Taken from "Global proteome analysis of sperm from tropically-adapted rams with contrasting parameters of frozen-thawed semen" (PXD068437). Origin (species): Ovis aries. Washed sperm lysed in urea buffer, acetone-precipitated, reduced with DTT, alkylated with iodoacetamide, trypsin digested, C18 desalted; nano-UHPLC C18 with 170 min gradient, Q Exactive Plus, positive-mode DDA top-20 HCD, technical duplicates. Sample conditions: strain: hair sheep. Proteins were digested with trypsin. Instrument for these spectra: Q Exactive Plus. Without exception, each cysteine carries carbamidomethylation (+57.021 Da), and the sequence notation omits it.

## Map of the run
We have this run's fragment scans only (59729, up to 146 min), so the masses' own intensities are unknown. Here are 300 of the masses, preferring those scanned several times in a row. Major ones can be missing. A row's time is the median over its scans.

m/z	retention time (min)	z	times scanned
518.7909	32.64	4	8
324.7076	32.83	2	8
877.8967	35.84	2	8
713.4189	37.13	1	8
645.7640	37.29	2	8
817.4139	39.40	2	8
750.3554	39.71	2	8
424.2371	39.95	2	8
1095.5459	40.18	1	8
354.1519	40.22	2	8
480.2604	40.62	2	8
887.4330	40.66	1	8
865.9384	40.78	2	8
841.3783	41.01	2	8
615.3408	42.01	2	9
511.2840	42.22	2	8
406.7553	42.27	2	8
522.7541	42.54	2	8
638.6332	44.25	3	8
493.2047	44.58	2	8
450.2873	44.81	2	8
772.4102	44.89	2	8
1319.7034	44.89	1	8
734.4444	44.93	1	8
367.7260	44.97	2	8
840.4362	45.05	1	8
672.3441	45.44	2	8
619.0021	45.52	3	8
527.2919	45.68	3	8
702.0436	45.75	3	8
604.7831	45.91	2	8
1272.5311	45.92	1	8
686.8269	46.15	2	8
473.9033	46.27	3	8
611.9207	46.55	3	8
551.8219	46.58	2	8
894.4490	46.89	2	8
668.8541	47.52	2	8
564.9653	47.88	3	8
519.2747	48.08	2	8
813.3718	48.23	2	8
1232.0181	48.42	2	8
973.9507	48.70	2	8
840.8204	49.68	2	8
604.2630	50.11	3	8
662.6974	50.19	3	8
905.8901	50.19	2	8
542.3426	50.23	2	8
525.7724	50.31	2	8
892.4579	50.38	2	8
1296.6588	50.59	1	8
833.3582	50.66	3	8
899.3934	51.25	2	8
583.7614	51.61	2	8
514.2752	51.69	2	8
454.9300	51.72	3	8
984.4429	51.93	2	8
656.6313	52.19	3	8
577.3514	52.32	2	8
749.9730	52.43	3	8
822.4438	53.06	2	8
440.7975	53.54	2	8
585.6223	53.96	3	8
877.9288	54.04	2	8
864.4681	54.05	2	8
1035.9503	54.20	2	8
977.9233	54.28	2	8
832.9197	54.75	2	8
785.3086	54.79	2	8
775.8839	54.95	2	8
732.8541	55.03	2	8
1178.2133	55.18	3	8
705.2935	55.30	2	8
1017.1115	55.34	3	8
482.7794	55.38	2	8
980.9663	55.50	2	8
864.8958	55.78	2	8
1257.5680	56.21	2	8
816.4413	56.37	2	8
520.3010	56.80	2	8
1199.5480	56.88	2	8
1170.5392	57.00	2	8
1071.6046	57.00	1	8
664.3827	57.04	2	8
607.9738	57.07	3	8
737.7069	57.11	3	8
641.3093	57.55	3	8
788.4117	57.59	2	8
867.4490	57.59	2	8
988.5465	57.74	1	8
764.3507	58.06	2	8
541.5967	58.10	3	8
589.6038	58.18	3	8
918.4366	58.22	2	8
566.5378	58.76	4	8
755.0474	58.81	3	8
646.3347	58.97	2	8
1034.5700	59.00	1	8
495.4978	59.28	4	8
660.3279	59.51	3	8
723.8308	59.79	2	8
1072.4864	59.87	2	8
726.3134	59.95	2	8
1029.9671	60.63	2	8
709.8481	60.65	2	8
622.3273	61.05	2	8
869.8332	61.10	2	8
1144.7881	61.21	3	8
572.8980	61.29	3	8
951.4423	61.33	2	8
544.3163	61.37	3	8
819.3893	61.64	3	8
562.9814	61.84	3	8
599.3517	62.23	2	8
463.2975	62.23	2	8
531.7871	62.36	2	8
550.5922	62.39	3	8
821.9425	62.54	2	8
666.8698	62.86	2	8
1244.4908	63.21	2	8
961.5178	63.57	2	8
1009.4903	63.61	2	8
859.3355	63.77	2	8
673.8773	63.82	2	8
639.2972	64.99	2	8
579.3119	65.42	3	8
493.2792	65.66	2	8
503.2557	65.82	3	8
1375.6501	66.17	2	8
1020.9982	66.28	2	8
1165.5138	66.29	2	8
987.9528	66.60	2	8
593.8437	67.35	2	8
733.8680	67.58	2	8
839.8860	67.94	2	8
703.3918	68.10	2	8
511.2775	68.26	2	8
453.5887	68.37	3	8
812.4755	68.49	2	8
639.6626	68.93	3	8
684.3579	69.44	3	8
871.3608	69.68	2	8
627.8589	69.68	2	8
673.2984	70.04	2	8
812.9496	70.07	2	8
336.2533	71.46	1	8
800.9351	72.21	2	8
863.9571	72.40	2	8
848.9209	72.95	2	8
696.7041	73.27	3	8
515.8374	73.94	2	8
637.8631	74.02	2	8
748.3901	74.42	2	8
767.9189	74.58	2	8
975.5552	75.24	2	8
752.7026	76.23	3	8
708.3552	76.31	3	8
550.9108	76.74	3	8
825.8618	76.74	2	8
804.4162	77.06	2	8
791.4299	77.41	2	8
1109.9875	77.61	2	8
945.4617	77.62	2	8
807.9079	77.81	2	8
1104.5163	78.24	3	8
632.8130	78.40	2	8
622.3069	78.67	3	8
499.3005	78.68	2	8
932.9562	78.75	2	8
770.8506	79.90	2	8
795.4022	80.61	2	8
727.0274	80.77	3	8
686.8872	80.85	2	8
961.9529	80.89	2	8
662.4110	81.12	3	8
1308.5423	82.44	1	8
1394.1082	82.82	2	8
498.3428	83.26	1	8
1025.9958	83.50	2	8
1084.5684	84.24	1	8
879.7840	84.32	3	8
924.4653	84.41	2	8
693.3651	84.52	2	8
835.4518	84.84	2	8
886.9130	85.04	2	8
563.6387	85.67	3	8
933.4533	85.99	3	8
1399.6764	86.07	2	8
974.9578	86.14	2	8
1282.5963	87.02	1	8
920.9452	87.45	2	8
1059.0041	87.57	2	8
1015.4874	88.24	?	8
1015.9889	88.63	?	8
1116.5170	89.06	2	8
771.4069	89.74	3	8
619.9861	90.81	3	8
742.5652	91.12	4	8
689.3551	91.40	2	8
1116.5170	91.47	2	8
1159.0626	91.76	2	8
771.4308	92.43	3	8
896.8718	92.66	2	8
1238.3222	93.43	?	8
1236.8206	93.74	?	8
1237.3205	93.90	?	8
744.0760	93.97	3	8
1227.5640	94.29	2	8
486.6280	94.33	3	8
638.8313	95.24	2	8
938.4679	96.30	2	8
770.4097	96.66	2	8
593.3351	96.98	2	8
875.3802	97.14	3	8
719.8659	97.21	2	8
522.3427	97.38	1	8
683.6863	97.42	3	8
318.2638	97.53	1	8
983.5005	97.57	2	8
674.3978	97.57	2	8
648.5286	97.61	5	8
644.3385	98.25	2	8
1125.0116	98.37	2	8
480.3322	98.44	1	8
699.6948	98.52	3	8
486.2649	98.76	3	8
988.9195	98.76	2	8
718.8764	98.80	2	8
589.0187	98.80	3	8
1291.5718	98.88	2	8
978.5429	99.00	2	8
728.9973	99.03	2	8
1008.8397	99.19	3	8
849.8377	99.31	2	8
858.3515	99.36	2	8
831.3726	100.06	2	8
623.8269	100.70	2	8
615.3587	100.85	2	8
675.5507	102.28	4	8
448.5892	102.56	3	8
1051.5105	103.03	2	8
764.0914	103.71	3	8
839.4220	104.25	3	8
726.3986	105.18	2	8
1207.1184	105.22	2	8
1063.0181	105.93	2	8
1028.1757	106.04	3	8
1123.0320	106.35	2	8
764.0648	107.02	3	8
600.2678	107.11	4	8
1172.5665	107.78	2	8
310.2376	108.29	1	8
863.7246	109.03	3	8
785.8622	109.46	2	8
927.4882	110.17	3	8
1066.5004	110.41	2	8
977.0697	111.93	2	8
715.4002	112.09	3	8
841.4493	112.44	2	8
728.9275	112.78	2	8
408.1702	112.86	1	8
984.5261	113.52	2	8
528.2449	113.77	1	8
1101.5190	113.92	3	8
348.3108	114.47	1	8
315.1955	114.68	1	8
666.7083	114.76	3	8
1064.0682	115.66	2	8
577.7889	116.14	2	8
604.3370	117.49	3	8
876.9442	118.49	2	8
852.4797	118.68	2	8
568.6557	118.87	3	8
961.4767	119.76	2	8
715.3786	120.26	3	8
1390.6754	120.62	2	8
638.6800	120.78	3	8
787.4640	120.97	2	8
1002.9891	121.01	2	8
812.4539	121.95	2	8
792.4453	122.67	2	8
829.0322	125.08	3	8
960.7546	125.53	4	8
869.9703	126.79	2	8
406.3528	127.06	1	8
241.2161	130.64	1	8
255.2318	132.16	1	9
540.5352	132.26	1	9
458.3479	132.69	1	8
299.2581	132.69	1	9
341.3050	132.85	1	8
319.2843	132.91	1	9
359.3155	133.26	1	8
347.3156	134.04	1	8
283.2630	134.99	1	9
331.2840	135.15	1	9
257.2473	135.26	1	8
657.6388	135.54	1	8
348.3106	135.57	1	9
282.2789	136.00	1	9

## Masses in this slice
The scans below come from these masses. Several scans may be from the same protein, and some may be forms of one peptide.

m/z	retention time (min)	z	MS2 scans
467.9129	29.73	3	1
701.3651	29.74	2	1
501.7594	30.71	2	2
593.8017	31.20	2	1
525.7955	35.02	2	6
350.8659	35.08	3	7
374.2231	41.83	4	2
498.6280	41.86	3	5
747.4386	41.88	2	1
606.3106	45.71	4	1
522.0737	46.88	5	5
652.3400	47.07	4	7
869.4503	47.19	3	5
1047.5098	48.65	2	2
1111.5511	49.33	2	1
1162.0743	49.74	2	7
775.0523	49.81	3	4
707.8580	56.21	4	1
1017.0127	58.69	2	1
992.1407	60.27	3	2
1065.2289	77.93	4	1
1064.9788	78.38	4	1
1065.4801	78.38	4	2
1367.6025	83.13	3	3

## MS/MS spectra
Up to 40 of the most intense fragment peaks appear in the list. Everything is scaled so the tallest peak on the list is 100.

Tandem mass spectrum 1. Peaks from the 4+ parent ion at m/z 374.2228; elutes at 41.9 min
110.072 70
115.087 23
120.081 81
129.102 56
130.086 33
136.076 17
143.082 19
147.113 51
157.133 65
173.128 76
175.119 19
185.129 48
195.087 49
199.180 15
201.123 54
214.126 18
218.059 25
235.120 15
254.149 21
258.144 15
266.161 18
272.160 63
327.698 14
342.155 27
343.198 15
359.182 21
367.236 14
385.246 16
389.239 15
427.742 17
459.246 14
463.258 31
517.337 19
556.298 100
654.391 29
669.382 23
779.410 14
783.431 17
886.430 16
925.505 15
Fragment ions: 110.072 = immonium H | 115.087 = AA-CO internal | 129.102 = y1-H2O | 130.086 = y1-NH3 | 143.082 = AA internal | 147.113 = y1 | 157.133 = LA-CO internal | 173.128 = a2 | 185.129 = LA internal | 201.123 = b2 | 254.149 = b3-H2O | 258.144 = y2-H2O | 266.161 = HK internal | 272.160 = b3 | 327.698 = y5++ | 367.236 = b4-H2O | 385.246 = b4 | 389.239 = y3 | 427.742 = y7++ | 463.258 = y8++ | 517.337 = y4 | 654.391 = y5 | 783.431 = y6 | 925.505 = y8
Candidate sequences:
1) SLALAIAAEHKLEK (very strong)
Source protein: Sperm equatorial segment protein 1 (SPESP1, A0AC11BKY4)

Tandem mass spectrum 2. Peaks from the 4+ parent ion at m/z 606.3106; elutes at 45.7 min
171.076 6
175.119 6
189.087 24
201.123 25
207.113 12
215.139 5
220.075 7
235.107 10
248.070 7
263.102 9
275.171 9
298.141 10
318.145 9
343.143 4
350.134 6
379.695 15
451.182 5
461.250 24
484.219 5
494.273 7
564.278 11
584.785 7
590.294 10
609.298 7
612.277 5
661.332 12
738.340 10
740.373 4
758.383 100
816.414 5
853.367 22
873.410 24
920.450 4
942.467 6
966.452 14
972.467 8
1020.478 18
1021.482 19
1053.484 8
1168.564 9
Fragment ions: 175.119 = y1 | 201.123 = a2 | 564.278 = y4 | 584.785 = y9++ | 942.467 = y7 | 1168.564 = y9
Candidate sequences:
1) DINSQLHHVPLPESYKPEYR (weak)
Source protein: Sperm equatorial segment protein 1 (SPESP1, A0AC11BKY4), if the peptide is right

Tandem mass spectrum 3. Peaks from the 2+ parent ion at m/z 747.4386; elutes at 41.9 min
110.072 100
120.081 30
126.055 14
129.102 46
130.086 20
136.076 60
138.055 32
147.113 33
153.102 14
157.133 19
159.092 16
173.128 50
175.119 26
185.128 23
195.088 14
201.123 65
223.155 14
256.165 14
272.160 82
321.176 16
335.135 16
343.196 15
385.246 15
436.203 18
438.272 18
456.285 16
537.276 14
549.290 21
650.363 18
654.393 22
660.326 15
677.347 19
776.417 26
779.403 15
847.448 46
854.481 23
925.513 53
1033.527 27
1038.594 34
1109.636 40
The same neutral mass as scan 1, in a different charge state and at about the same time. Shared peaks include scan 1's b2, b3, b4, y1, y5 and y8.
Fragment ions: 110.072 = immonium H | 129.102 = y1-H2O | 130.086 = y1-NH3 | 147.113 = y1 | 157.133 = LA-CO internal | 173.128 = a2 | 185.128 = LA internal | 201.123 = b2 | 256.165 = ALA internal | 272.160 = b3 | 385.246 = b4 | 438.272 = b5-H2O | 456.285 = b5 | 654.393 = y5 | 854.481 = y7 | 925.513 = y8 | 1038.594 = y9 | 1109.636 = y10
Candidate sequences:
1) SLALAIAAEHKLEK (very strong)
Source protein: Sperm equatorial segment protein 1 (SPESP1, A0AC11BKY4)
Looks chimeric with: YGNQWAVQLDSSK, 2+, precursor 748.36. Ions: 321.176 = y3 | 335.135 = b3 | 436.203 = y4 | 549.290 = y5 | 677.347 = y6 | 776.417 = y7 | 847.448 = y8 | 1033.527 = y9

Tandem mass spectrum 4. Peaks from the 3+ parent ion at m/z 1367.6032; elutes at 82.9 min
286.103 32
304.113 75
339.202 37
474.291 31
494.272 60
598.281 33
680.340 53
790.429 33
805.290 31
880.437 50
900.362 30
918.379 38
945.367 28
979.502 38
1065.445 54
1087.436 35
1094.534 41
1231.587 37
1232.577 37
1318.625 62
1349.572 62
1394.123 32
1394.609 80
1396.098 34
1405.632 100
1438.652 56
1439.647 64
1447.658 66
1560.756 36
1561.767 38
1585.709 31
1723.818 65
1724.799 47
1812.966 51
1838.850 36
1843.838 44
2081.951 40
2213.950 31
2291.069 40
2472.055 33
Fragment ions: 286.103 = b3-H2O | 304.113 = b3 | 339.202 = PQL internal | 474.291 = y4 | 598.281 = PQLSGD internal | 880.437 = y7 | 979.502 = y8 | 1094.534 = y9 | 1231.587 = y10 | 1318.625 = y11 | 1405.632 = y24++ | 1447.658 = y12 | 1560.756 = y13 | 1561.767 = y13 13C | 1723.818 = y14 | 1838.850 = y15 | 2472.055 = y21
Candidate sequences:
1) STDLETATEEDVPQLSGDNEMDYLESHDVYNEDVLK (strong)
Source protein: Sperm equatorial segment protein 1 (SPESP1, A0AC11BKY4)

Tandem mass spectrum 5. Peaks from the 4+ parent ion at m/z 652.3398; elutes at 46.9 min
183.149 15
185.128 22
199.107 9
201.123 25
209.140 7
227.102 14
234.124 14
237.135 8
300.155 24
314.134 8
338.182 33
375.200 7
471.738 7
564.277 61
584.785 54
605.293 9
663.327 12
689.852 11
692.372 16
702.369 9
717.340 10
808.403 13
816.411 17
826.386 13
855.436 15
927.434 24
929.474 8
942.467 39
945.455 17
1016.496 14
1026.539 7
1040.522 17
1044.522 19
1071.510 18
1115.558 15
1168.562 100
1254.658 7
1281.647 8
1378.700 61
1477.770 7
Fragment ions: 185.128 = b2 | 199.107 = PE-CO internal | 209.140 = HV-CO internal | 227.102 = PE internal | 237.135 = HV internal | 300.155 = b3 | 314.134 = PES internal | 338.182 = y2 | 471.738 = y7++ | 564.277 = y4 | 584.785 = y9++ | 605.293 = PESYK internal | 689.852 = y11++ | 692.372 = y5 | 855.436 = y6 | 942.467 = y7 | 1071.510 = y8 | 1168.562 = y9 | 1281.647 = y10 | 1378.700 = y11 | 1477.770 = y12
Candidate sequences:
1) IADINSQLHHVPLPESYKPEYR (very strong)
Source protein: Sperm equatorial segment protein 1 (SPESP1, A0AC11BKY4)

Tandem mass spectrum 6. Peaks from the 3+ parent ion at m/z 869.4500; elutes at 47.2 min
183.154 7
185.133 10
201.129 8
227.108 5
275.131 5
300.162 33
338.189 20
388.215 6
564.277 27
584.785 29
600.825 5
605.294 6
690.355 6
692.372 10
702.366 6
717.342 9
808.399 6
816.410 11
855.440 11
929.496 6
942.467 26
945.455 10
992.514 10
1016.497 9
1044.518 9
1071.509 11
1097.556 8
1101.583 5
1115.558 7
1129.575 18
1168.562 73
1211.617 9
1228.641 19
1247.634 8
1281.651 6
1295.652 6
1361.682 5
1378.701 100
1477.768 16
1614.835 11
The same neutral mass as scan 5, at another charge and at about the same time. The peaks in common include that scan's y6, y7, y8, y9, y9++, y10, y11 and y12.
Fragment ions: 564.277 = y4 | 584.785 = y9++ | 605.294 = PESYK internal | 692.372 = y5 | 855.440 = y6 | 942.467 = y7 | 992.514 = b9 | 1071.509 = y8 | 1097.556 = y18++ | 1101.583 = a10 | 1129.575 = b10 | 1168.562 = y9 | 1211.617 = y20++ | 1228.641 = b11 | 1281.651 = y10 | 1361.682 = y11-NH3 | 1378.701 = y11 | 1477.768 = y12 | 1614.835 = y13
Candidate sequences:
1) IADINSQLHHVPLPESYKPEYR (very strong)
Source protein: Sperm equatorial segment protein 1 (SPESP1, A0AC11BKY4)

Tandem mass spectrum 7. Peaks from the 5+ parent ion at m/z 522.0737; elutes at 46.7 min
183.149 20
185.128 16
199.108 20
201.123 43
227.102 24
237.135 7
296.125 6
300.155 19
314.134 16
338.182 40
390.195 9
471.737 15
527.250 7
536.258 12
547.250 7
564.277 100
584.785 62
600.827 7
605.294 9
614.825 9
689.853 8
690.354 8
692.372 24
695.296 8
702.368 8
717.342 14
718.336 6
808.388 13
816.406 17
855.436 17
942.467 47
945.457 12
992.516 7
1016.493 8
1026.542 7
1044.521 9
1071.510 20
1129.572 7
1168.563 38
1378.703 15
Same neutral mass as scan 5, in a different charge state and at about the same time. Shared peaks include that scan's y6, y7, y7++, y8, y9, y9++, y11 and y11++.
Fragment ions: 185.128 = b2 | 199.108 = PE-CO internal | 227.102 = PE internal | 237.135 = HV internal | 296.125 = PES-H2O internal | 300.155 = b3 | 314.134 = PES internal | 338.182 = y2 | 390.195 = y9+++ | 471.737 = y7++ | 527.250 = y8-H2O++ | 536.258 = y8++ | 547.250 = y4-NH3 | 564.277 = y4 | 584.785 = y9++ | 605.294 = PESYK internal | 614.825 = b11++ | 689.853 = y11++ | 690.354 = y11++ 13C | 692.372 = y5 | 855.436 = y6 | 942.467 = y7 | 992.516 = b9 | 1071.510 = y8 | 1129.572 = b10 | 1168.563 = y9 | 1378.703 = y11
Candidate sequences:
1) IADINSQLHHVPLPESYKPEYR (very strong)
Source protein: Sperm equatorial segment protein 1 (SPESP1, A0AC11BKY4)

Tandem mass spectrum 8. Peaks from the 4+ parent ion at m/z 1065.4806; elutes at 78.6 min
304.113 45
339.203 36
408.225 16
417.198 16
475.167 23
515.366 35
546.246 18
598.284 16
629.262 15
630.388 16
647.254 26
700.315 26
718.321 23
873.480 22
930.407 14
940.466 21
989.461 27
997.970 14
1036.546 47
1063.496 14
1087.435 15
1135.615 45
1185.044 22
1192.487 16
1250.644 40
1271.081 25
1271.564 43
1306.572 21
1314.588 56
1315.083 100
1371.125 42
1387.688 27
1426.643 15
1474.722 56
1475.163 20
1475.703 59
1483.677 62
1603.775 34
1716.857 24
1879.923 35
Fragment ions: 304.113 = b3 | 417.198 = b4 | 475.167 = TEED internal | 515.366 = y4 | 630.388 = y5 | 873.480 = y7 | 940.466 = y15++ | 989.461 = y16-NH3++ | 997.970 = y16++ | 1036.546 = y8 | 1063.496 = y17++ | 1135.615 = y9 | 1185.044 = y19++ | 1250.644 = y10 | 1271.081 = y21++ | 1314.588 = y22++ | 1315.083 = y22++ 13C | 1371.125 = y23++ | 1387.688 = y11 | 1426.643 = y24-NH3++ | 1474.722 = y12 | 1603.775 = y13 | 1716.857 = y14 | 1879.923 = y15
Candidate sequences:
1) STDLDTATEEDVP[Oxidation]QLSGDNEMDYLESHDVYNEDVLKR (strong)
Source protein: a variant or close relative of Sperm equatorial segment protein 1 (SPESP1, A0AC11BKY4)

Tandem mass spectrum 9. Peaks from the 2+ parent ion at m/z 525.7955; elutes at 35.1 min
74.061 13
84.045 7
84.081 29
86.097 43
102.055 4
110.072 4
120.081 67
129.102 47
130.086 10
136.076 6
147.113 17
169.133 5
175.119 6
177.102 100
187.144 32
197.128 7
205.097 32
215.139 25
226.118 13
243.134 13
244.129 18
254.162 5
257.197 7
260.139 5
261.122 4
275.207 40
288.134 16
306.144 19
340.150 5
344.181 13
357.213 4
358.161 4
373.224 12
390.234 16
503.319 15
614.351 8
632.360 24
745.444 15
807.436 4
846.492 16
Fragment ions: 74.061 = immonium T | 84.045 = immonium E-H2O | 84.081 = immonium K-NH3 | 86.097 = immonium L/I | 102.055 = immonium E | 120.081 = immonium F | 129.102 = y1-H2O | 130.086 = y1-NH3 | 147.113 = y1 | 177.102 = a2 | 187.144 = TL-CO internal | 197.128 = TL-H2O internal | 205.097 = b2 | 215.139 = TL internal | 243.134 = LE internal | 244.129 = DK internal | 257.197 = y2-H2O | 275.207 = y2 | 288.134 = b3-H2O | 306.144 = b3 | 340.150 = EID-H2O internal | 344.181 = TLE internal | 357.213 = IDK internal | 358.161 = EID internal | 373.224 = y6++ | 390.234 = y3 | 503.319 = y4 | 614.351 = y5-H2O | 632.360 = y5 | 745.444 = y6 | 846.492 = y7
Candidate sequences:
1) GFTLEIDKK (very strong)
Source protein: Sperm equatorial segment protein 1 (SPESP1, A0AC11BKY4)

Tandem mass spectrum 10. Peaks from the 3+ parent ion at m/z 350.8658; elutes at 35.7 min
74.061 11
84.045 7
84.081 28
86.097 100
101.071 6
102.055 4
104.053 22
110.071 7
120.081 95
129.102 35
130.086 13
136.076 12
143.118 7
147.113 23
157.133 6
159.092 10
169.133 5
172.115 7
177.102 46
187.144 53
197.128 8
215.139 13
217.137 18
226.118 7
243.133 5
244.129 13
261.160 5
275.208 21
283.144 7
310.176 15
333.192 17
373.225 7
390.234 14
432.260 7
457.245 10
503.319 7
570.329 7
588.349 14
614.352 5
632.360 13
The same neutral mass as scan 9, at another charge. The peaks in common include scan 9's y1, y2, y3, y4, y5 and y6++.
Fragment ions: 74.061 = y1++ | 84.045 = immonium E-H2O | 84.081 = immonium K-NH3 | 86.097 = immonium L/I | 102.055 = immonium E | 120.081 = immonium F | 129.102 = y1-H2O | 130.086 = y1-NH3 | 147.113 = y1 | 177.102 = a2 | 187.144 = TL-CO internal | 197.128 = TL-H2O internal | 215.139 = TL internal | 243.133 = LE internal | 244.129 = DK internal | 275.208 = y2 | 373.225 = y6++ | 390.234 = y3 | 503.319 = y4 | 614.352 = y5-H2O | 632.360 = y5
Candidate sequences:
1) GFTLEIDKK (very strong)
Source protein: Sperm equatorial segment protein 1 (SPESP1, A0AC11BKY4)

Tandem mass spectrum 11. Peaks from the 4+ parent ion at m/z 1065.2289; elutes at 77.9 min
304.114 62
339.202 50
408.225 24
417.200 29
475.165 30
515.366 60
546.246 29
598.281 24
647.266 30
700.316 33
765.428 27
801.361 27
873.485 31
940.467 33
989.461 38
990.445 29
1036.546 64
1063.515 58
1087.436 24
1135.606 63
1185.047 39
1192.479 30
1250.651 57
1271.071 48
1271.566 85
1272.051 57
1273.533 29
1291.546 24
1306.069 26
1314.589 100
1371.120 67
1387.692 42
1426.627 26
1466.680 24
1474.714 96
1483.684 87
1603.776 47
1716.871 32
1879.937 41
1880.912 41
Fragment ions: 304.114 = b3 | 339.202 = PQL internal | 417.200 = b4 | 515.366 = y4 | 546.246 = b5 | 700.316 = b7-H2O | 801.361 = b8-H2O | 873.485 = y7 | 940.467 = y15++ | 989.461 = y25+++ | 1036.546 = y8 | 1063.515 = y17++ | 1135.606 = y9 | 1185.047 = y19++ | 1192.479 = b11 | 1250.651 = y10 | 1271.071 = y21++ | 1271.566 = y21++ 13C | 1273.533 = b12-H2O | 1291.546 = b12 | 1306.069 = y22-NH3++ | 1314.589 = y22++ | 1371.120 = y23++ | 1387.692 = y11 | 1426.627 = y24-NH3++ | 1474.714 = y12 | 1483.684 = y25++ | 1603.776 = y13 | 1716.871 = y14 | 1879.937 = y15
Candidate sequences:
1) STDLETATEEDVPQLSGDNEMDYLESHDVYNEDVLKR at M+1 (very strong)
Source protein: Sperm equatorial segment protein 1 (SPESP1, A0AC11BKY4)

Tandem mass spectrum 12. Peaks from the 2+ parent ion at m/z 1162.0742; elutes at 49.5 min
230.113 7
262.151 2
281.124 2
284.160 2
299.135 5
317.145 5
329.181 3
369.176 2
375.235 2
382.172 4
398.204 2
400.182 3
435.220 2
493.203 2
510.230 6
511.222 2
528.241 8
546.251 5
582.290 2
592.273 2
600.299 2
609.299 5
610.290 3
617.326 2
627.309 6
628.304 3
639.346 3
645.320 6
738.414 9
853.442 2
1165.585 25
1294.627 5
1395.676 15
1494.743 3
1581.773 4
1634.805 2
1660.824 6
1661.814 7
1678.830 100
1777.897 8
Fragment ions: 230.113 = b3 | 262.151 = y2 | 284.160 = VPS internal | 299.135 = b4-H2O | 317.145 = b4 | 329.181 = TQV internal | 375.235 = y3 | 400.182 = b5-H2O | 528.241 = b6-H2O | 546.251 = b6 | 617.326 = a7 | 627.309 = b7-H2O | 639.346 = y5 | 645.320 = b7 | 738.414 = y6 | 853.442 = y7 | 1165.585 = y10 | 1294.627 = y11 | 1395.676 = y12 | 1494.743 = y13 | 1581.773 = y14 | 1660.824 = y15-H2O | 1661.814 = y15-NH3 | 1678.830 = y15 | 1777.897 = y16
Candidate sequences:
1) TGASTQVPSVTEPSQDVTYLSR (very strong)
Source protein: Sperm equatorial segment protein 1 (SPESP1, A0AC11BKY4)

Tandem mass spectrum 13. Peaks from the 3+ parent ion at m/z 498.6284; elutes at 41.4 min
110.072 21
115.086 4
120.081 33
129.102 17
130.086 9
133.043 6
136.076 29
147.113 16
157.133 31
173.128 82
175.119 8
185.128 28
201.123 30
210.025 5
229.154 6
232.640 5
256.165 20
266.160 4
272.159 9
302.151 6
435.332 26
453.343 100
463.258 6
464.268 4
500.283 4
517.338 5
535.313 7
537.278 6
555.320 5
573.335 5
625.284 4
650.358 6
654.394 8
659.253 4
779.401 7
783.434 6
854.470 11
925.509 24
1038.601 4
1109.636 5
The same neutral mass as scan 3, at another charge and at about the same time. Recurring here: that scan's b2, b3, y1, y5, y7, y8, y9 and y10.
Fragment ions: 110.072 = immonium H | 129.102 = y1-H2O | 130.086 = y1-NH3 | 147.113 = y1 | 173.128 = a2 | 201.123 = b2 | 256.165 = ALA internal | 272.159 = b3 | 463.258 = y8++ | 517.338 = y4 | 555.320 = y10++ | 654.394 = y5 | 783.434 = y6 | 854.470 = y7 | 925.509 = y8 | 1038.601 = y9 | 1109.636 = y10
Candidate sequences:
1) SLALAIAAEHKLEK (very strong)
Source protein: Sperm equatorial segment protein 1 (SPESP1, A0AC11BKY4)

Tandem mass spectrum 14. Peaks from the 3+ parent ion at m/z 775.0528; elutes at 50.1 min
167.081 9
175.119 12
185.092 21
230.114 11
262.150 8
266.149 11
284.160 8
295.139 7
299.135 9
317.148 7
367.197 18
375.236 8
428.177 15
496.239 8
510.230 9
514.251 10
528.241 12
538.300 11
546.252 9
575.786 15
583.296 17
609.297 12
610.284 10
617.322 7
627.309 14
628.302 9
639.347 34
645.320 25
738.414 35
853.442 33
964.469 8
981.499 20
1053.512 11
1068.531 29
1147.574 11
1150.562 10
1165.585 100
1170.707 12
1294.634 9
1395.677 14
Same neutral mass as scan 12, at another charge. The peaks in common include scan 12's y2, y3, y5, y6, y7, y10, y11 and y12.
Fragment ions: 167.081 = PS-H2O internal | 175.119 = y1 | 185.092 = PS internal | 230.114 = b3 | 262.150 = y2 | 266.149 = VPS-H2O internal | 284.160 = VPS internal | 299.135 = b4-H2O | 317.148 = b4 | 375.236 = y3 | 428.177 = PSQD internal | 514.251 = PSVTE internal | 528.241 = b6-H2O | 538.300 = y4 | 546.252 = b6 | 583.296 = y10++ | 617.322 = a7 | 627.309 = b7-H2O | 639.347 = y5 | 645.320 = b7 | 738.414 = y6 | 853.442 = y7 | 964.469 = y8-NH3 | 981.499 = y8 | 1068.531 = y9 | 1147.574 = y10-H2O | 1165.585 = y10 | 1294.634 = y11 | 1395.677 = y12
Candidate sequences:
1) TGASTQVPSVTEPSQDVTYLSR (very strong)
Source protein: Sperm equatorial segment protein 1 (SPESP1, A0AC11BKY4)

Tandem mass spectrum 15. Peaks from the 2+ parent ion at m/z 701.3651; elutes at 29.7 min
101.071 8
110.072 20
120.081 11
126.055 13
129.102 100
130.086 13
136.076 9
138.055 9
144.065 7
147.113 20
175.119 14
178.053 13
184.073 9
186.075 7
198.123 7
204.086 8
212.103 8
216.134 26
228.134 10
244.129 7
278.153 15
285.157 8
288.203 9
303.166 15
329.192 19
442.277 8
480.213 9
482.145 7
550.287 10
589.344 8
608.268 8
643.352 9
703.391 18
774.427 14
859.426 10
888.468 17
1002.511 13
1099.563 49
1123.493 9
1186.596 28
Fragment ions: 120.081 = immonium F | 175.119 = y1 | 198.123 = b2-H2O | 212.103 = PN internal | 216.134 = b2 | 285.157 = b3-H2O | 303.166 = b3 | 329.192 = y3 | 442.277 = y4 | 550.287 = y10++ | 589.344 = y5 | 703.391 = y6 | 774.427 = y7 | 888.468 = y8 | 1002.511 = y9 | 1099.563 = y10 | 1186.596 = y11
Candidate sequences:
1) SKSPNNANFIGPR (very strong)
Source protein: Sperm equatorial segment protein 1 (SPESP1, A0AC11BKY4)

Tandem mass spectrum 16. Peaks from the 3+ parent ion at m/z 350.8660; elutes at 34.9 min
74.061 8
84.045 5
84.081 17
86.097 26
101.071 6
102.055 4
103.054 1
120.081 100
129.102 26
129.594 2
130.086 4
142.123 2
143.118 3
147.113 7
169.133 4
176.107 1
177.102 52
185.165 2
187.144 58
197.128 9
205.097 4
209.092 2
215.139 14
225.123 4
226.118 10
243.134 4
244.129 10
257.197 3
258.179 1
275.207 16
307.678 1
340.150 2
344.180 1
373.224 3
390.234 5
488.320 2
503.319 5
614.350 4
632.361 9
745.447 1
Same neutral mass as scan 9, in a different charge state and at about the same time. Recurring here: that scan's b2, y1, y2, y3, y4, y5, y6 and y6++.
Fragment ions: 74.061 = y1++ | 84.045 = immonium E-H2O | 84.081 = immonium K-NH3 | 86.097 = immonium L/I | 102.055 = immonium E | 120.081 = immonium F | 129.102 = y1-H2O | 129.594 = y2-NH3++ | 130.086 = y1-NH3 | 147.113 = y1 | 177.102 = a2 | 187.144 = TL-CO internal | 197.128 = TL-H2O internal | 205.097 = b2 | 215.139 = TL internal | 225.123 = LE-H2O internal | 243.134 = LE internal | 244.129 = DK internal | 257.197 = y2-H2O | 258.179 = y2-NH3 | 275.207 = y2 | 307.678 = y5-H2O++ | 344.180 = TLE internal | 373.224 = y6++ | 390.234 = y3 | 503.319 = y4 | 614.350 = y5-H2O | 632.361 = y5 | 745.447 = y6
Candidate sequences:
1) GFTLEIDKK (very strong)
Source protein: Sperm equatorial segment protein 1 (SPESP1, A0AC11BKY4)

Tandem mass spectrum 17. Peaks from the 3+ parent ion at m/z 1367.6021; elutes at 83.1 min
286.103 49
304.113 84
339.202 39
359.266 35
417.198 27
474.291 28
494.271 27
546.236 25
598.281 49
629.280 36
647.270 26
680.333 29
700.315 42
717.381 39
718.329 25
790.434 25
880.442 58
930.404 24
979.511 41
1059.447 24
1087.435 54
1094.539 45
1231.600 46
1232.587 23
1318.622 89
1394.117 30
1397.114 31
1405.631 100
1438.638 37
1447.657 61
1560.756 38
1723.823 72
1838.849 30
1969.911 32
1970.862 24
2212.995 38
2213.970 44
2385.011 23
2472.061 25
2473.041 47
Same precursor as scan 4 and at about the same time. Shared peaks include that scan's y10, y11, y12, y13, y14, y15, y21 and y24++.
Fragment ions: 286.103 = b3-H2O | 304.113 = b3 | 339.202 = PQL internal | 359.266 = y3 | 417.198 = b4 | 474.291 = y4 | 546.236 = b5 | 598.281 = PQLSGD internal | 629.280 = b6-H2O | 700.315 = b7-H2O | 717.381 = y6 | 718.329 = b7 | 880.442 = y7 | 930.404 = b9-H2O | 979.511 = y8 | 1059.447 = b10-H2O | 1094.539 = y9 | 1231.600 = y10 | 1318.622 = y11 | 1397.114 = y24-NH3++ | 1405.631 = y24++ | 1447.657 = y12 | 1560.756 = y13 | 1723.823 = y14 | 1838.849 = y15 | 1969.911 = y16 | 2212.995 = y18 | 2385.011 = y20 | 2472.061 = y21
Candidate sequences:
1) STDLETATEEDVPQLSGDNEMDYLESHDVYNEDVLK (very strong)
Source protein: Sperm equatorial segment protein 1 (SPESP1, A0AC11BKY4)

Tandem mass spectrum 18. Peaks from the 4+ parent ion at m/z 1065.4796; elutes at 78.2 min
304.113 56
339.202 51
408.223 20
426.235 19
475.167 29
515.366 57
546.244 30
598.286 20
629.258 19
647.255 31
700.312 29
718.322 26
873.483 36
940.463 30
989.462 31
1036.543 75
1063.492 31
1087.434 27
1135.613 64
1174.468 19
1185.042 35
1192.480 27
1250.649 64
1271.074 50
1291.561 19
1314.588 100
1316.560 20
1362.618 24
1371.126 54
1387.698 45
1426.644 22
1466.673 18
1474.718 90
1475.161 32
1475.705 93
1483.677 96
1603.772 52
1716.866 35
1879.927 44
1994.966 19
The same precursor as scan 8 and at about the same time. Recurring here: scan 8's y14, y15, y15++, y17++, y19++, y21++, y22++ and y23++.
Fragment ions: 304.113 = b3 | 475.167 = TEED internal | 515.366 = y4 | 873.483 = y7 | 940.463 = y15++ | 989.462 = y16-NH3++ | 1036.543 = y8 | 1063.492 = y17++ | 1135.613 = y9 | 1185.042 = y19++ | 1250.649 = y10 | 1271.074 = y21++ | 1314.588 = y22++ | 1362.618 = y23-NH3++ | 1371.126 = y23++ | 1387.698 = y11 | 1426.644 = y24-NH3++ | 1474.718 = y12 | 1603.772 = y13 | 1716.866 = y14 | 1879.927 = y15 | 1994.966 = y16
Candidate sequences:
1) STDLDTATEEDVP[Oxidation]QLSGDNEMDYLESHDVYNEDVLKR (strong)
Source protein: a variant or close relative of Sperm equatorial segment protein 1 (SPESP1, A0AC11BKY4)

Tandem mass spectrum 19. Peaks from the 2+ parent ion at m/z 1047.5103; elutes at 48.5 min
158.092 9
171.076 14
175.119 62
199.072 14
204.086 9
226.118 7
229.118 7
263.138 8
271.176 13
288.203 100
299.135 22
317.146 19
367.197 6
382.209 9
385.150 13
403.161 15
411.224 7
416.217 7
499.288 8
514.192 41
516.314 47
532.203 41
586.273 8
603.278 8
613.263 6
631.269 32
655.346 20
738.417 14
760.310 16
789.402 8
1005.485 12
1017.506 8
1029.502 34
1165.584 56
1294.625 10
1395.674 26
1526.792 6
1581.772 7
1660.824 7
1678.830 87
Compared with scan 12, this peptide measures about 229.13 Da lighter. Recurring here: scan 12's y6, y10, y11, y12, y14 and y15.
Fragment ions: 158.092 = y1-NH3 | 171.076 = b2-H2O | 175.119 = y1 | 299.135 = b3-H2O | 317.146 = b3 | 416.217 = b4 | 738.417 = y6 | 1165.584 = y10 | 1294.625 = y11 | 1395.674 = y12 | 1581.772 = y14 | 1660.824 = y15-H2O | 1678.830 = y15
Candidate sequences:
1) STQVPSVTEPSQDVTYLSR (strong)
Source protein: Sperm equatorial segment protein 1 (SPESP1, A0AC11BKY4)

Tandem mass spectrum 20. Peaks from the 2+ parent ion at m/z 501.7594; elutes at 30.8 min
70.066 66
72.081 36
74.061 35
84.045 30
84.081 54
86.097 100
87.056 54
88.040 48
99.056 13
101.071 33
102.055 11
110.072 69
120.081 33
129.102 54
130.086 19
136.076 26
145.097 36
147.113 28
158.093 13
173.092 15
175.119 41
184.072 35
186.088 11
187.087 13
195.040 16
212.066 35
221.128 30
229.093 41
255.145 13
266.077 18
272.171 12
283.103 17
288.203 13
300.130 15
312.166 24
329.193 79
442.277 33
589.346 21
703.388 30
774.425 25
Relative to scan 15, the neutral mass is about 399.21 Da lighter. Shared peaks include that scan's y1, y3, y4, y5, y6 and y7.
Fragment ions: 70.066 = immonium P | 86.097 = immonium L/I | 87.056 = a1 | 120.081 = immonium F | 158.093 = y1-NH3 | 175.119 = y1 | 186.088 = NA internal | 212.066 = b2-NH3 | 229.093 = b2 | 255.145 = y2-NH3 | 272.171 = y2 | 283.103 = b3-NH3 | 300.130 = b3 | 312.166 = y3-NH3 | 329.193 = y3 | 442.277 = y4 | 589.346 = y5 | 703.388 = y6 | 774.425 = y7
Candidate sequences:
1) NNANFIGPR (very strong)
Source protein: Sperm equatorial segment protein 1 (SPESP1, A0AC11BKY4)

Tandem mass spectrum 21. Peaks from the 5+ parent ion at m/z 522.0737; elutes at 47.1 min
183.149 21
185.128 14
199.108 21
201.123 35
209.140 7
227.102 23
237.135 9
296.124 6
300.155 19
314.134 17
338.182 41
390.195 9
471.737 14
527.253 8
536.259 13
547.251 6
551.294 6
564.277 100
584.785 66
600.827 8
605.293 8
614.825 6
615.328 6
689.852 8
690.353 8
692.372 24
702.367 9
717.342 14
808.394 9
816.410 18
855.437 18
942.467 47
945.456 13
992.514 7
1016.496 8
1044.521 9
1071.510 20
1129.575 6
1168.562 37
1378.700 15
The same precursor as scan 7 and at about the same time. Recurring here: scan 7's y7++, y8, y8++, y9, y9++, y9+++, y11 and y11++.
Fragment ions: 185.128 = b2 | 199.108 = PE-CO internal | 209.140 = HV-CO internal | 227.102 = PE internal | 237.135 = HV internal | 296.124 = PES-H2O internal | 300.155 = b3 | 314.134 = PES internal | 338.182 = y2 | 390.195 = y9+++ | 471.737 = y7++ | 527.253 = y8-H2O++ | 536.259 = y8++ | 547.251 = y4-NH3 | 564.277 = y4 | 584.785 = y9++ | 605.293 = PESYK internal | 614.825 = b11++ | 615.328 = b11++ 13C | 689.852 = y11++ | 690.353 = y11++ 13C | 692.372 = y5 | 855.437 = y6 | 942.467 = y7 | 992.514 = b9 | 1071.510 = y8 | 1129.575 = b10 | 1168.562 = y9 | 1378.700 = y11
Candidate sequences:
1) IADINSQLHHVPLPESYKPEYR (very strong)
Source protein: Sperm equatorial segment protein 1 (SPESP1, A0AC11BKY4)

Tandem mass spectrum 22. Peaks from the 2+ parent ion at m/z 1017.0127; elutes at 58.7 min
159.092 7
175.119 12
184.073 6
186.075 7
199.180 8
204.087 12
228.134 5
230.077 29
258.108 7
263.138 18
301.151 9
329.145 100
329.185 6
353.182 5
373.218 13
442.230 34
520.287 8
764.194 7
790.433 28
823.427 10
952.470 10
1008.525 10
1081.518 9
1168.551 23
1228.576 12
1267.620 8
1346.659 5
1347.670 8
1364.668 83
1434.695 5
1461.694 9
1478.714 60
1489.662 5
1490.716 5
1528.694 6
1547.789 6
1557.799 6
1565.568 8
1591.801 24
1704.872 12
Fragment ions: 175.119 = y1 | 228.134 = IN internal | 230.077 = b2 | 301.151 = a3 | 329.145 = b3 | 373.218 = y3 | 442.230 = b4 | 520.287 = y4 | 823.427 = y7 | 952.470 = y8 | 1081.518 = y9 | 1168.551 = y10 | 1267.620 = y11 | 1346.659 = y12-H2O | 1347.670 = y12-H2O 13C | 1364.668 = y12 | 1461.694 = y13-NH3 | 1478.714 = y13 | 1591.801 = y14 | 1704.872 = y15
Candidate sequences:
1) NDVLINPVSEETTTFPTR (very strong)
Source protein: Sperm equatorial segment protein 1 (SPESP1, A0AC11BKY4)

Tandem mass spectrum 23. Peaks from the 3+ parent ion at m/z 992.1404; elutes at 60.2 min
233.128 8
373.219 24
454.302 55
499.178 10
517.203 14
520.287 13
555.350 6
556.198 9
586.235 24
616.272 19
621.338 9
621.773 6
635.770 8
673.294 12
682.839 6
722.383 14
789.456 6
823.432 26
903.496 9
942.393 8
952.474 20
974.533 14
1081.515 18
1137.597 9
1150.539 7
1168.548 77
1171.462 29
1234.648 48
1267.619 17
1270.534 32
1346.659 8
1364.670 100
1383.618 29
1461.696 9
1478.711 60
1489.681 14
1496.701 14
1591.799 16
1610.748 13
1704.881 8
Against scan 22, this peptide measures about 941.39 Da heavier. Shared peaks include scan 22's y8, y9, y10, y11, y12, y13, y14 and y15. Moved by the same mass: scan 22's b2 to 1171.462 (b11 here), b3 to 1270.534 (b12 here), b4 to 1383.618 (b13 here).
Fragment ions: 373.219 = y3 | 499.178 = PGDND internal | 517.203 = b4 | 520.287 = y4 | 586.235 = b11++ | 616.272 = b5 | 621.338 = y5 | 635.770 = b12++ | 673.294 = b6 | 682.839 = y12++ | 722.383 = y6 | 823.432 = y7 | 942.393 = b9 | 952.474 = y8 | 1081.515 = y9 | 1150.539 = y10-H2O | 1168.548 = y10 | 1171.462 = b11 | 1267.619 = y11 | 1270.534 = b12 | 1346.659 = y12-H2O | 1364.670 = y12 | 1383.618 = b13 | 1461.696 = y13-NH3 | 1478.711 = y13 | 1496.701 = b14 | 1591.799 = y14 | 1610.748 = b15 | 1704.881 = y15
Candidate sequences:
1) YTHDVGPGDNDVLINPVSEETTTFPTR (very strong)
Source protein: Sperm equatorial segment protein 1 (SPESP1, A0AC11BKY4)

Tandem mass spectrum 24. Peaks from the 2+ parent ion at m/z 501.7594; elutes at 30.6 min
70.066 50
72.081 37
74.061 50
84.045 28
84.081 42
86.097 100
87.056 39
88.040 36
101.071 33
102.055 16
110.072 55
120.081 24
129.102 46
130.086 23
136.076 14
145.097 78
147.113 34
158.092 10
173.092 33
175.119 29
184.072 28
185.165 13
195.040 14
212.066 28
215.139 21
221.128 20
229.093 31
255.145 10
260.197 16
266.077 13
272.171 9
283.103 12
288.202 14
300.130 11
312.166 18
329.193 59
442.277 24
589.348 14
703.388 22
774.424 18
The same precursor as scan 20 and at about the same time. Recurring here: scan 20's b3, y1, y2, y3, y4, y5, y6 and y7.
Fragment ions: 70.066 = immonium P | 86.097 = immonium L/I | 87.056 = a1 | 120.081 = immonium F | 158.092 = y1-NH3 | 175.119 = y1 | 212.066 = b2-NH3 | 229.093 = b2 | 255.145 = y2-NH3 | 272.171 = y2 | 283.103 = b3-NH3 | 300.130 = b3 | 312.166 = y3-NH3 | 329.193 = y3 | 442.277 = y4 | 589.348 = y5 | 703.388 = y6 | 774.424 = y7
Candidate sequences:
1) NNANFIGPR (very strong)
Source protein: Sperm equatorial segment protein 1 (SPESP1, A0AC11BKY4)

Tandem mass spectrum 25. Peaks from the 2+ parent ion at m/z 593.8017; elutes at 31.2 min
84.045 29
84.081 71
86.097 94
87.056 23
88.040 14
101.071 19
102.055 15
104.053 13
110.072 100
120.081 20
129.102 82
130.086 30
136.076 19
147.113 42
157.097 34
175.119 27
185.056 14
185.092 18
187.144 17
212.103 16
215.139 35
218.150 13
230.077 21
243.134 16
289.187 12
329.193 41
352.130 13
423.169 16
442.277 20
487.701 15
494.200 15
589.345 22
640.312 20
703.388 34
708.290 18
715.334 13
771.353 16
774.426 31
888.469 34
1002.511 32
Relative to scan 20, this peptide measures about 184.08 Da heavier. Shared peaks include that scan's y1, y3, y4, y5, y6 and y7.
Fragment ions: 86.097 = immonium L/I | 87.056 = immonium N | 120.081 = immonium F | 157.097 = a2 | 175.119 = y1 | 185.092 = b2 | 329.193 = y3 | 442.277 = y4 | 589.345 = y5 | 703.388 = y6 | 774.426 = y7 | 888.469 = y8 | 1002.511 = y9
Candidate sequences:
1) SPNNANFIGPR (very strong)
Source protein: Sperm equatorial segment protein 1 (SPESP1, A0AC11BKY4)

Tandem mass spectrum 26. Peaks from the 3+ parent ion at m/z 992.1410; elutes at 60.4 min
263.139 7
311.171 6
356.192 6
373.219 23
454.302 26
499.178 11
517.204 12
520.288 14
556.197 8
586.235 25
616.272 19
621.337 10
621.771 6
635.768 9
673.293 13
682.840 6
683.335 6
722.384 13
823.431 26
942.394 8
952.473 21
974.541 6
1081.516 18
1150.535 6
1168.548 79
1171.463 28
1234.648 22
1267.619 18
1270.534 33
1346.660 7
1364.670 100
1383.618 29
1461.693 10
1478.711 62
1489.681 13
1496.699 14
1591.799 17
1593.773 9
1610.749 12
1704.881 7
The same precursor as scan 23 and at about the same time. Shared peaks include scan 23's y9, y10, y11, y12, y12++, y13, y14 and y15.
Fragment ions: 311.171 = y5++ | 356.192 = y3-NH3 | 373.219 = y3 | 499.178 = PGDND internal | 517.204 = b4 | 520.288 = y4 | 586.235 = b11++ | 616.272 = b5 | 621.337 = y5 | 635.768 = b12++ | 673.293 = b6 | 682.840 = y12++ | 722.384 = y6 | 823.431 = y7 | 942.394 = b9 | 952.473 = y8 | 1081.516 = y9 | 1150.535 = y10-H2O | 1168.548 = y10 | 1171.463 = b11 | 1267.619 = y11 | 1270.534 = b12 | 1346.660 = y12-H2O | 1364.670 = y12 | 1383.618 = b13 | 1461.693 = y13-NH3 | 1478.711 = y13 | 1496.699 = b14 | 1591.799 = y14 | 1610.749 = b15 | 1704.881 = y15
Candidate sequences:
1) YTHDVGPGDNDVLINPVSEETTTFPTR (very strong)
Source protein: Sperm equatorial segment protein 1 (SPESP1, A0AC11BKY4)

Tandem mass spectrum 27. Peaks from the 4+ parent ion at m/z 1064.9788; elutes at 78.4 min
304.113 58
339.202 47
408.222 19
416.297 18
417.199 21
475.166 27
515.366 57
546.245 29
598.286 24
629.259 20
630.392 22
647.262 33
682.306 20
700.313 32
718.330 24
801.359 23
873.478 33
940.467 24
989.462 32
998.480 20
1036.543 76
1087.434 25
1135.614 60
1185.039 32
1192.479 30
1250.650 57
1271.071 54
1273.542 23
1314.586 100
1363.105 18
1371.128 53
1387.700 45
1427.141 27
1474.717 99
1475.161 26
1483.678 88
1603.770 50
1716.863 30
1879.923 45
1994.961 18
Compared with scan 4, the neutral mass is about 156.10 Da heavier. The peaks in common include scan 4's b3. Shifted by that mass: scan 4's y4 to 630.392 (y5 here), y7 to 1036.543 (y8 here), y8 to 1135.614 (y9 here), y9 to 1250.650 (y10 here), y10 to 1387.700 (y11 here).
Fragment ions: 304.113 = b3 | 339.202 = PQL internal | 416.297 = y3 | 417.199 = b4 | 475.166 = TEED internal | 515.366 = y4 | 546.245 = b5 | 598.286 = PQLSGD internal | 630.392 = y5 | 700.313 = b7-H2O | 718.330 = b7 | 801.359 = b8-H2O | 873.478 = y7 | 940.467 = y15++ | 989.462 = y25+++ | 1036.543 = y8 | 1135.614 = y9 | 1185.039 = y19++ | 1192.479 = b11 | 1250.650 = y10 | 1271.071 = y21++ | 1273.542 = b12-H2O | 1314.586 = y22++ | 1371.128 = y23++ | 1387.700 = y11 | 1474.717 = y12 | 1475.161 = y25-NH3++ | 1483.678 = y25++ | 1603.770 = y13 | 1716.863 = y14 | 1879.923 = y15 | 1994.961 = y16
Candidate sequences:
1) STDLETATEEDVPQLSGDNEMDYLESHDVYNEDVLKR (very strong)
Source protein: Sperm equatorial segment protein 1 (SPESP1, A0AC11BKY4)

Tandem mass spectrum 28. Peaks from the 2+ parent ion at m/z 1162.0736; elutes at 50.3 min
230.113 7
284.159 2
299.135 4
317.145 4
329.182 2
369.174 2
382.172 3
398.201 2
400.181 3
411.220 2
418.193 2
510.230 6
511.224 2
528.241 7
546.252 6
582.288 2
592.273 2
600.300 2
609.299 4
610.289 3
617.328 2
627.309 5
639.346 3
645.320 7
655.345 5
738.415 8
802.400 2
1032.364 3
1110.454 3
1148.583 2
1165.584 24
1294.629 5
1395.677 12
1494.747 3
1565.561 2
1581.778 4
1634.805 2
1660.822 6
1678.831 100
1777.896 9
Same precursor as scan 12. The peaks in common include scan 12's y6, y10, y11, y12, y13, y14, y15 and y16.
Fragment ions: 230.113 = b3 | 284.159 = VPS internal | 299.135 = b4-H2O | 317.145 = b4 | 329.182 = TQV internal | 400.181 = b5-H2O | 418.193 = b5 | 528.241 = b6-H2O | 546.252 = b6 | 617.328 = a7 | 627.309 = b7-H2O | 639.346 = y5 | 645.320 = b7 | 738.415 = y6 | 1165.584 = y10 | 1294.629 = y11 | 1395.677 = y12 | 1494.747 = y13 | 1581.778 = y14 | 1660.822 = y15-H2O | 1678.831 = y15 | 1777.896 = y16
Candidate sequences:
1) TGASTQVPSVTEPSQDVTYLSR (very strong)
Source protein: Sperm equatorial segment protein 1 (SPESP1, A0AC11BKY4)

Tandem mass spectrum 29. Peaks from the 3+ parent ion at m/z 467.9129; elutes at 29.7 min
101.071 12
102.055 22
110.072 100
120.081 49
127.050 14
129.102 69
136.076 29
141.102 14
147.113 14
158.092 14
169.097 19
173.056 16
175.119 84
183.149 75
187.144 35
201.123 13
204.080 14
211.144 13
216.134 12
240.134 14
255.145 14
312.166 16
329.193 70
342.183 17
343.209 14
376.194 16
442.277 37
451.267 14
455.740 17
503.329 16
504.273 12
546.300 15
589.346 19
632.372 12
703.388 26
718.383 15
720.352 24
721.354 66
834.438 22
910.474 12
Same neutral mass as scan 15, at another charge and at about the same time. Recurring here: that scan's b2, y1, y3, y4, y5 and y6.
Fragment ions: 120.081 = immonium F | 158.092 = y1-NH3 | 175.119 = y1 | 216.134 = b2 | 255.145 = y2-NH3 | 312.166 = y3-NH3 | 329.193 = y3 | 442.277 = y4 | 589.346 = y5 | 703.388 = y6
Candidate sequences:
1) SKSPNNANFIGPR (very strong)
Source protein: Sperm equatorial segment protein 1 (SPESP1, A0AC11BKY4)

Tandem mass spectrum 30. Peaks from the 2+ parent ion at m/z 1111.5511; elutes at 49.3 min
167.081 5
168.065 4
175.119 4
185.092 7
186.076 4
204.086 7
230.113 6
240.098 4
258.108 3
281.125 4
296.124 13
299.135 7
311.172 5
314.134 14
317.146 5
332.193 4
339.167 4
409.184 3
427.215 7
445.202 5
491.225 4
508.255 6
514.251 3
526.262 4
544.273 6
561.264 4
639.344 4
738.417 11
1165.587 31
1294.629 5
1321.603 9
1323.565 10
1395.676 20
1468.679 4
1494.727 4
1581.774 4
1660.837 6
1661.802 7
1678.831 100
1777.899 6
Compared with scan 28, this peptide measures about 101.05 Da lighter. The peaks in common include that scan's y5, y6, y10, y11, y12, y14, y15 and y16. Moved by the same mass: scan 28's b5 to 317.146 (b4 here), b6 to 445.202 (b5 here), b7 to 544.273 (b6 here).
Fragment ions: 167.081 = PS-H2O internal | 175.119 = y1 | 185.092 = PS internal | 230.113 = TQ internal | 296.124 = EPS-H2O internal | 299.135 = b4-H2O | 314.134 = EPS internal | 317.146 = b4 | 445.202 = b5 | 514.251 = PSVTE internal | 526.262 = b6-H2O | 544.273 = b6 | 639.344 = y5 | 738.417 = y6 | 1165.587 = y10 | 1294.629 = y11 | 1395.676 = y12 | 1581.774 = y14 | 1661.802 = y15-NH3 | 1678.831 = y15 | 1777.899 = y16
Candidate sequences:
1) GASTQVPSVTEPSQDVTYLSR (very strong)
Source protein: Sperm equatorial segment protein 1 (SPESP1, A0AC11BKY4)

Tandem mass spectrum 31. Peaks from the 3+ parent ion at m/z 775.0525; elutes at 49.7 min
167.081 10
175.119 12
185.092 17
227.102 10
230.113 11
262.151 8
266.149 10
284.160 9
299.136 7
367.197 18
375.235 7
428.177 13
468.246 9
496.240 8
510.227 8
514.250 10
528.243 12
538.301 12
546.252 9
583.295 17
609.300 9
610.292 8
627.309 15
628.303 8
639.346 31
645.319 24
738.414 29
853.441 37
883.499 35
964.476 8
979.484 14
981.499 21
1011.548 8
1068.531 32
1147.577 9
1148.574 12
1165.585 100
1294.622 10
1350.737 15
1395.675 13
Same precursor as scan 14 and at about the same time. The peaks in common include that scan's y6, y7, y8, y9, y10, y10++, y11 and y12.
Fragment ions: 167.081 = PS-H2O internal | 175.119 = y1 | 185.092 = PS internal | 227.102 = EP internal | 230.113 = b3 | 262.151 = y2 | 266.149 = VPS-H2O internal | 284.160 = VPS internal | 299.136 = b4-H2O | 375.235 = y3 | 428.177 = PSQD internal | 514.250 = PSVTE internal | 528.243 = b6-H2O | 538.301 = y4 | 546.252 = b6 | 583.295 = y10++ | 627.309 = b7-H2O | 639.346 = y5 | 645.319 = b7 | 738.414 = y6 | 853.441 = y7 | 964.476 = y8-NH3 | 981.499 = y8 | 1068.531 = y9 | 1147.577 = y10-H2O | 1148.574 = y10-H2O 13C | 1165.585 = y10 | 1294.622 = y11 | 1395.675 = y12
Candidate sequences:
1) TGASTQVPSVTEPSQDVTYLSR (very strong)
Source protein: Sperm equatorial segment protein 1 (SPESP1, A0AC11BKY4)

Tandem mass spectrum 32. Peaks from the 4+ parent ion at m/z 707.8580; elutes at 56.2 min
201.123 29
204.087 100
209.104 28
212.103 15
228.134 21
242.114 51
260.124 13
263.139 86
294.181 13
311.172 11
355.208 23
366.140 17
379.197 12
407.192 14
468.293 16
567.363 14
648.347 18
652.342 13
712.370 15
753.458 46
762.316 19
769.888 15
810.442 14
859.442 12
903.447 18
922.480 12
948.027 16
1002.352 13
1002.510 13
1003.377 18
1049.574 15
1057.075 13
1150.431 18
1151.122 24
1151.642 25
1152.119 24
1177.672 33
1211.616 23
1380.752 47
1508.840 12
Fragment ions: 201.123 = y2-NH3 | 204.087 = ox HexNAc | 209.104 = HA internal | 212.103 = PN internal | 242.114 = b3-H2O | 260.124 = b3 | 355.208 = y3 | 366.140 = ox HexHexNAc | 379.197 = a4 | 407.192 = b4 | 468.293 = y4 | 567.363 = y5 | 753.458 = y7 | 1049.574 = Y0++ | 1151.122 = Y1++ | 1177.672 = y11
Candidate sequences:
1) STAFWSIKPNN[Glycan:HexNAc2Hex2]VSVVLHAK (strong)
Source protein: Sperm equatorial segment protein 1 (SPESP1, A0AC11BKY4)

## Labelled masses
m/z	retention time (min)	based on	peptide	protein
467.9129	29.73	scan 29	SKSPNNANFIGPR	SPESP1
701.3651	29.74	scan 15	SKSPNNANFIGPR	SPESP1
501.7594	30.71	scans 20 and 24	NNANFIGPR	SPESP1
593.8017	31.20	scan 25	SPNNANFIGPR	SPESP1
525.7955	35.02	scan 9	GFTLEIDKK	SPESP1
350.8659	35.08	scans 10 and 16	GFTLEIDKK	SPESP1
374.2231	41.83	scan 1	SLALAIAAEHKLEK	SPESP1
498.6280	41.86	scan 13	SLALAIAAEHKLEK	SPESP1
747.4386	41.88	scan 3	SLALAIAAEHKLEK	SPESP1
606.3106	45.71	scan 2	DINSQLHHVPLPESYKPEYR (uncertain)	SPESP1, if the peptide is right
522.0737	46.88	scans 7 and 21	IADINSQLHHVPLPESYKPEYR	SPESP1
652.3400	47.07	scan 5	IADINSQLHHVPLPESYKPEYR	SPESP1
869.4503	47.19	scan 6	IADINSQLHHVPLPESYKPEYR	SPESP1
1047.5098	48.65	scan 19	STQVPSVTEPSQDVTYLSR	SPESP1
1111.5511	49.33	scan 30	GASTQVPSVTEPSQDVTYLSR	SPESP1
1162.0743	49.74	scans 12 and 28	TGASTQVPSVTEPSQDVTYLSR	SPESP1
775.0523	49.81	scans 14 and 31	TGASTQVPSVTEPSQDVTYLSR	SPESP1
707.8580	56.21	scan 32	STAFWSIKPNN[Glycan:HexNAc2Hex2]VSVVLHAK	SPESP1
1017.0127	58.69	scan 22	NDVLINPVSEETTTFPTR	SPESP1
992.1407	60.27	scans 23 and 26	YTHDVGPGDNDVLINPVSEETTTFPTR	SPESP1
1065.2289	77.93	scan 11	STDLETATEEDVPQLSGDNEMDYLESHDVYNEDVLKR at M+1	SPESP1
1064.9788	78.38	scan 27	STDLETATEEDVPQLSGDNEMDYLESHDVYNEDVLKR	SPESP1
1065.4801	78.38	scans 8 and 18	STDLDTATEEDVP[Oxidation]QLSGDNEMDYLESHDVYNEDVLKR	a variant or close relative of SPESP1
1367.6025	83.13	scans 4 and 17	STDLETATEEDVPQLSGDNEMDYLESHDVYNEDVLK	SPESP1

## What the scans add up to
- Scans 1, 3, 4, 5, 6, 7, 8, 9, 10, 11, 12, 13, 14, 15, 16, 17, 18, 19, 20, 21, 22, 23, 24, 25, 26, 27, 28, 29, 30, 31 and 32: 15 peptides of Sperm equatorial segment protein 1 (SPESP1, A0AC11BKY4) or of its close relatives. Scan 2 may belong here too.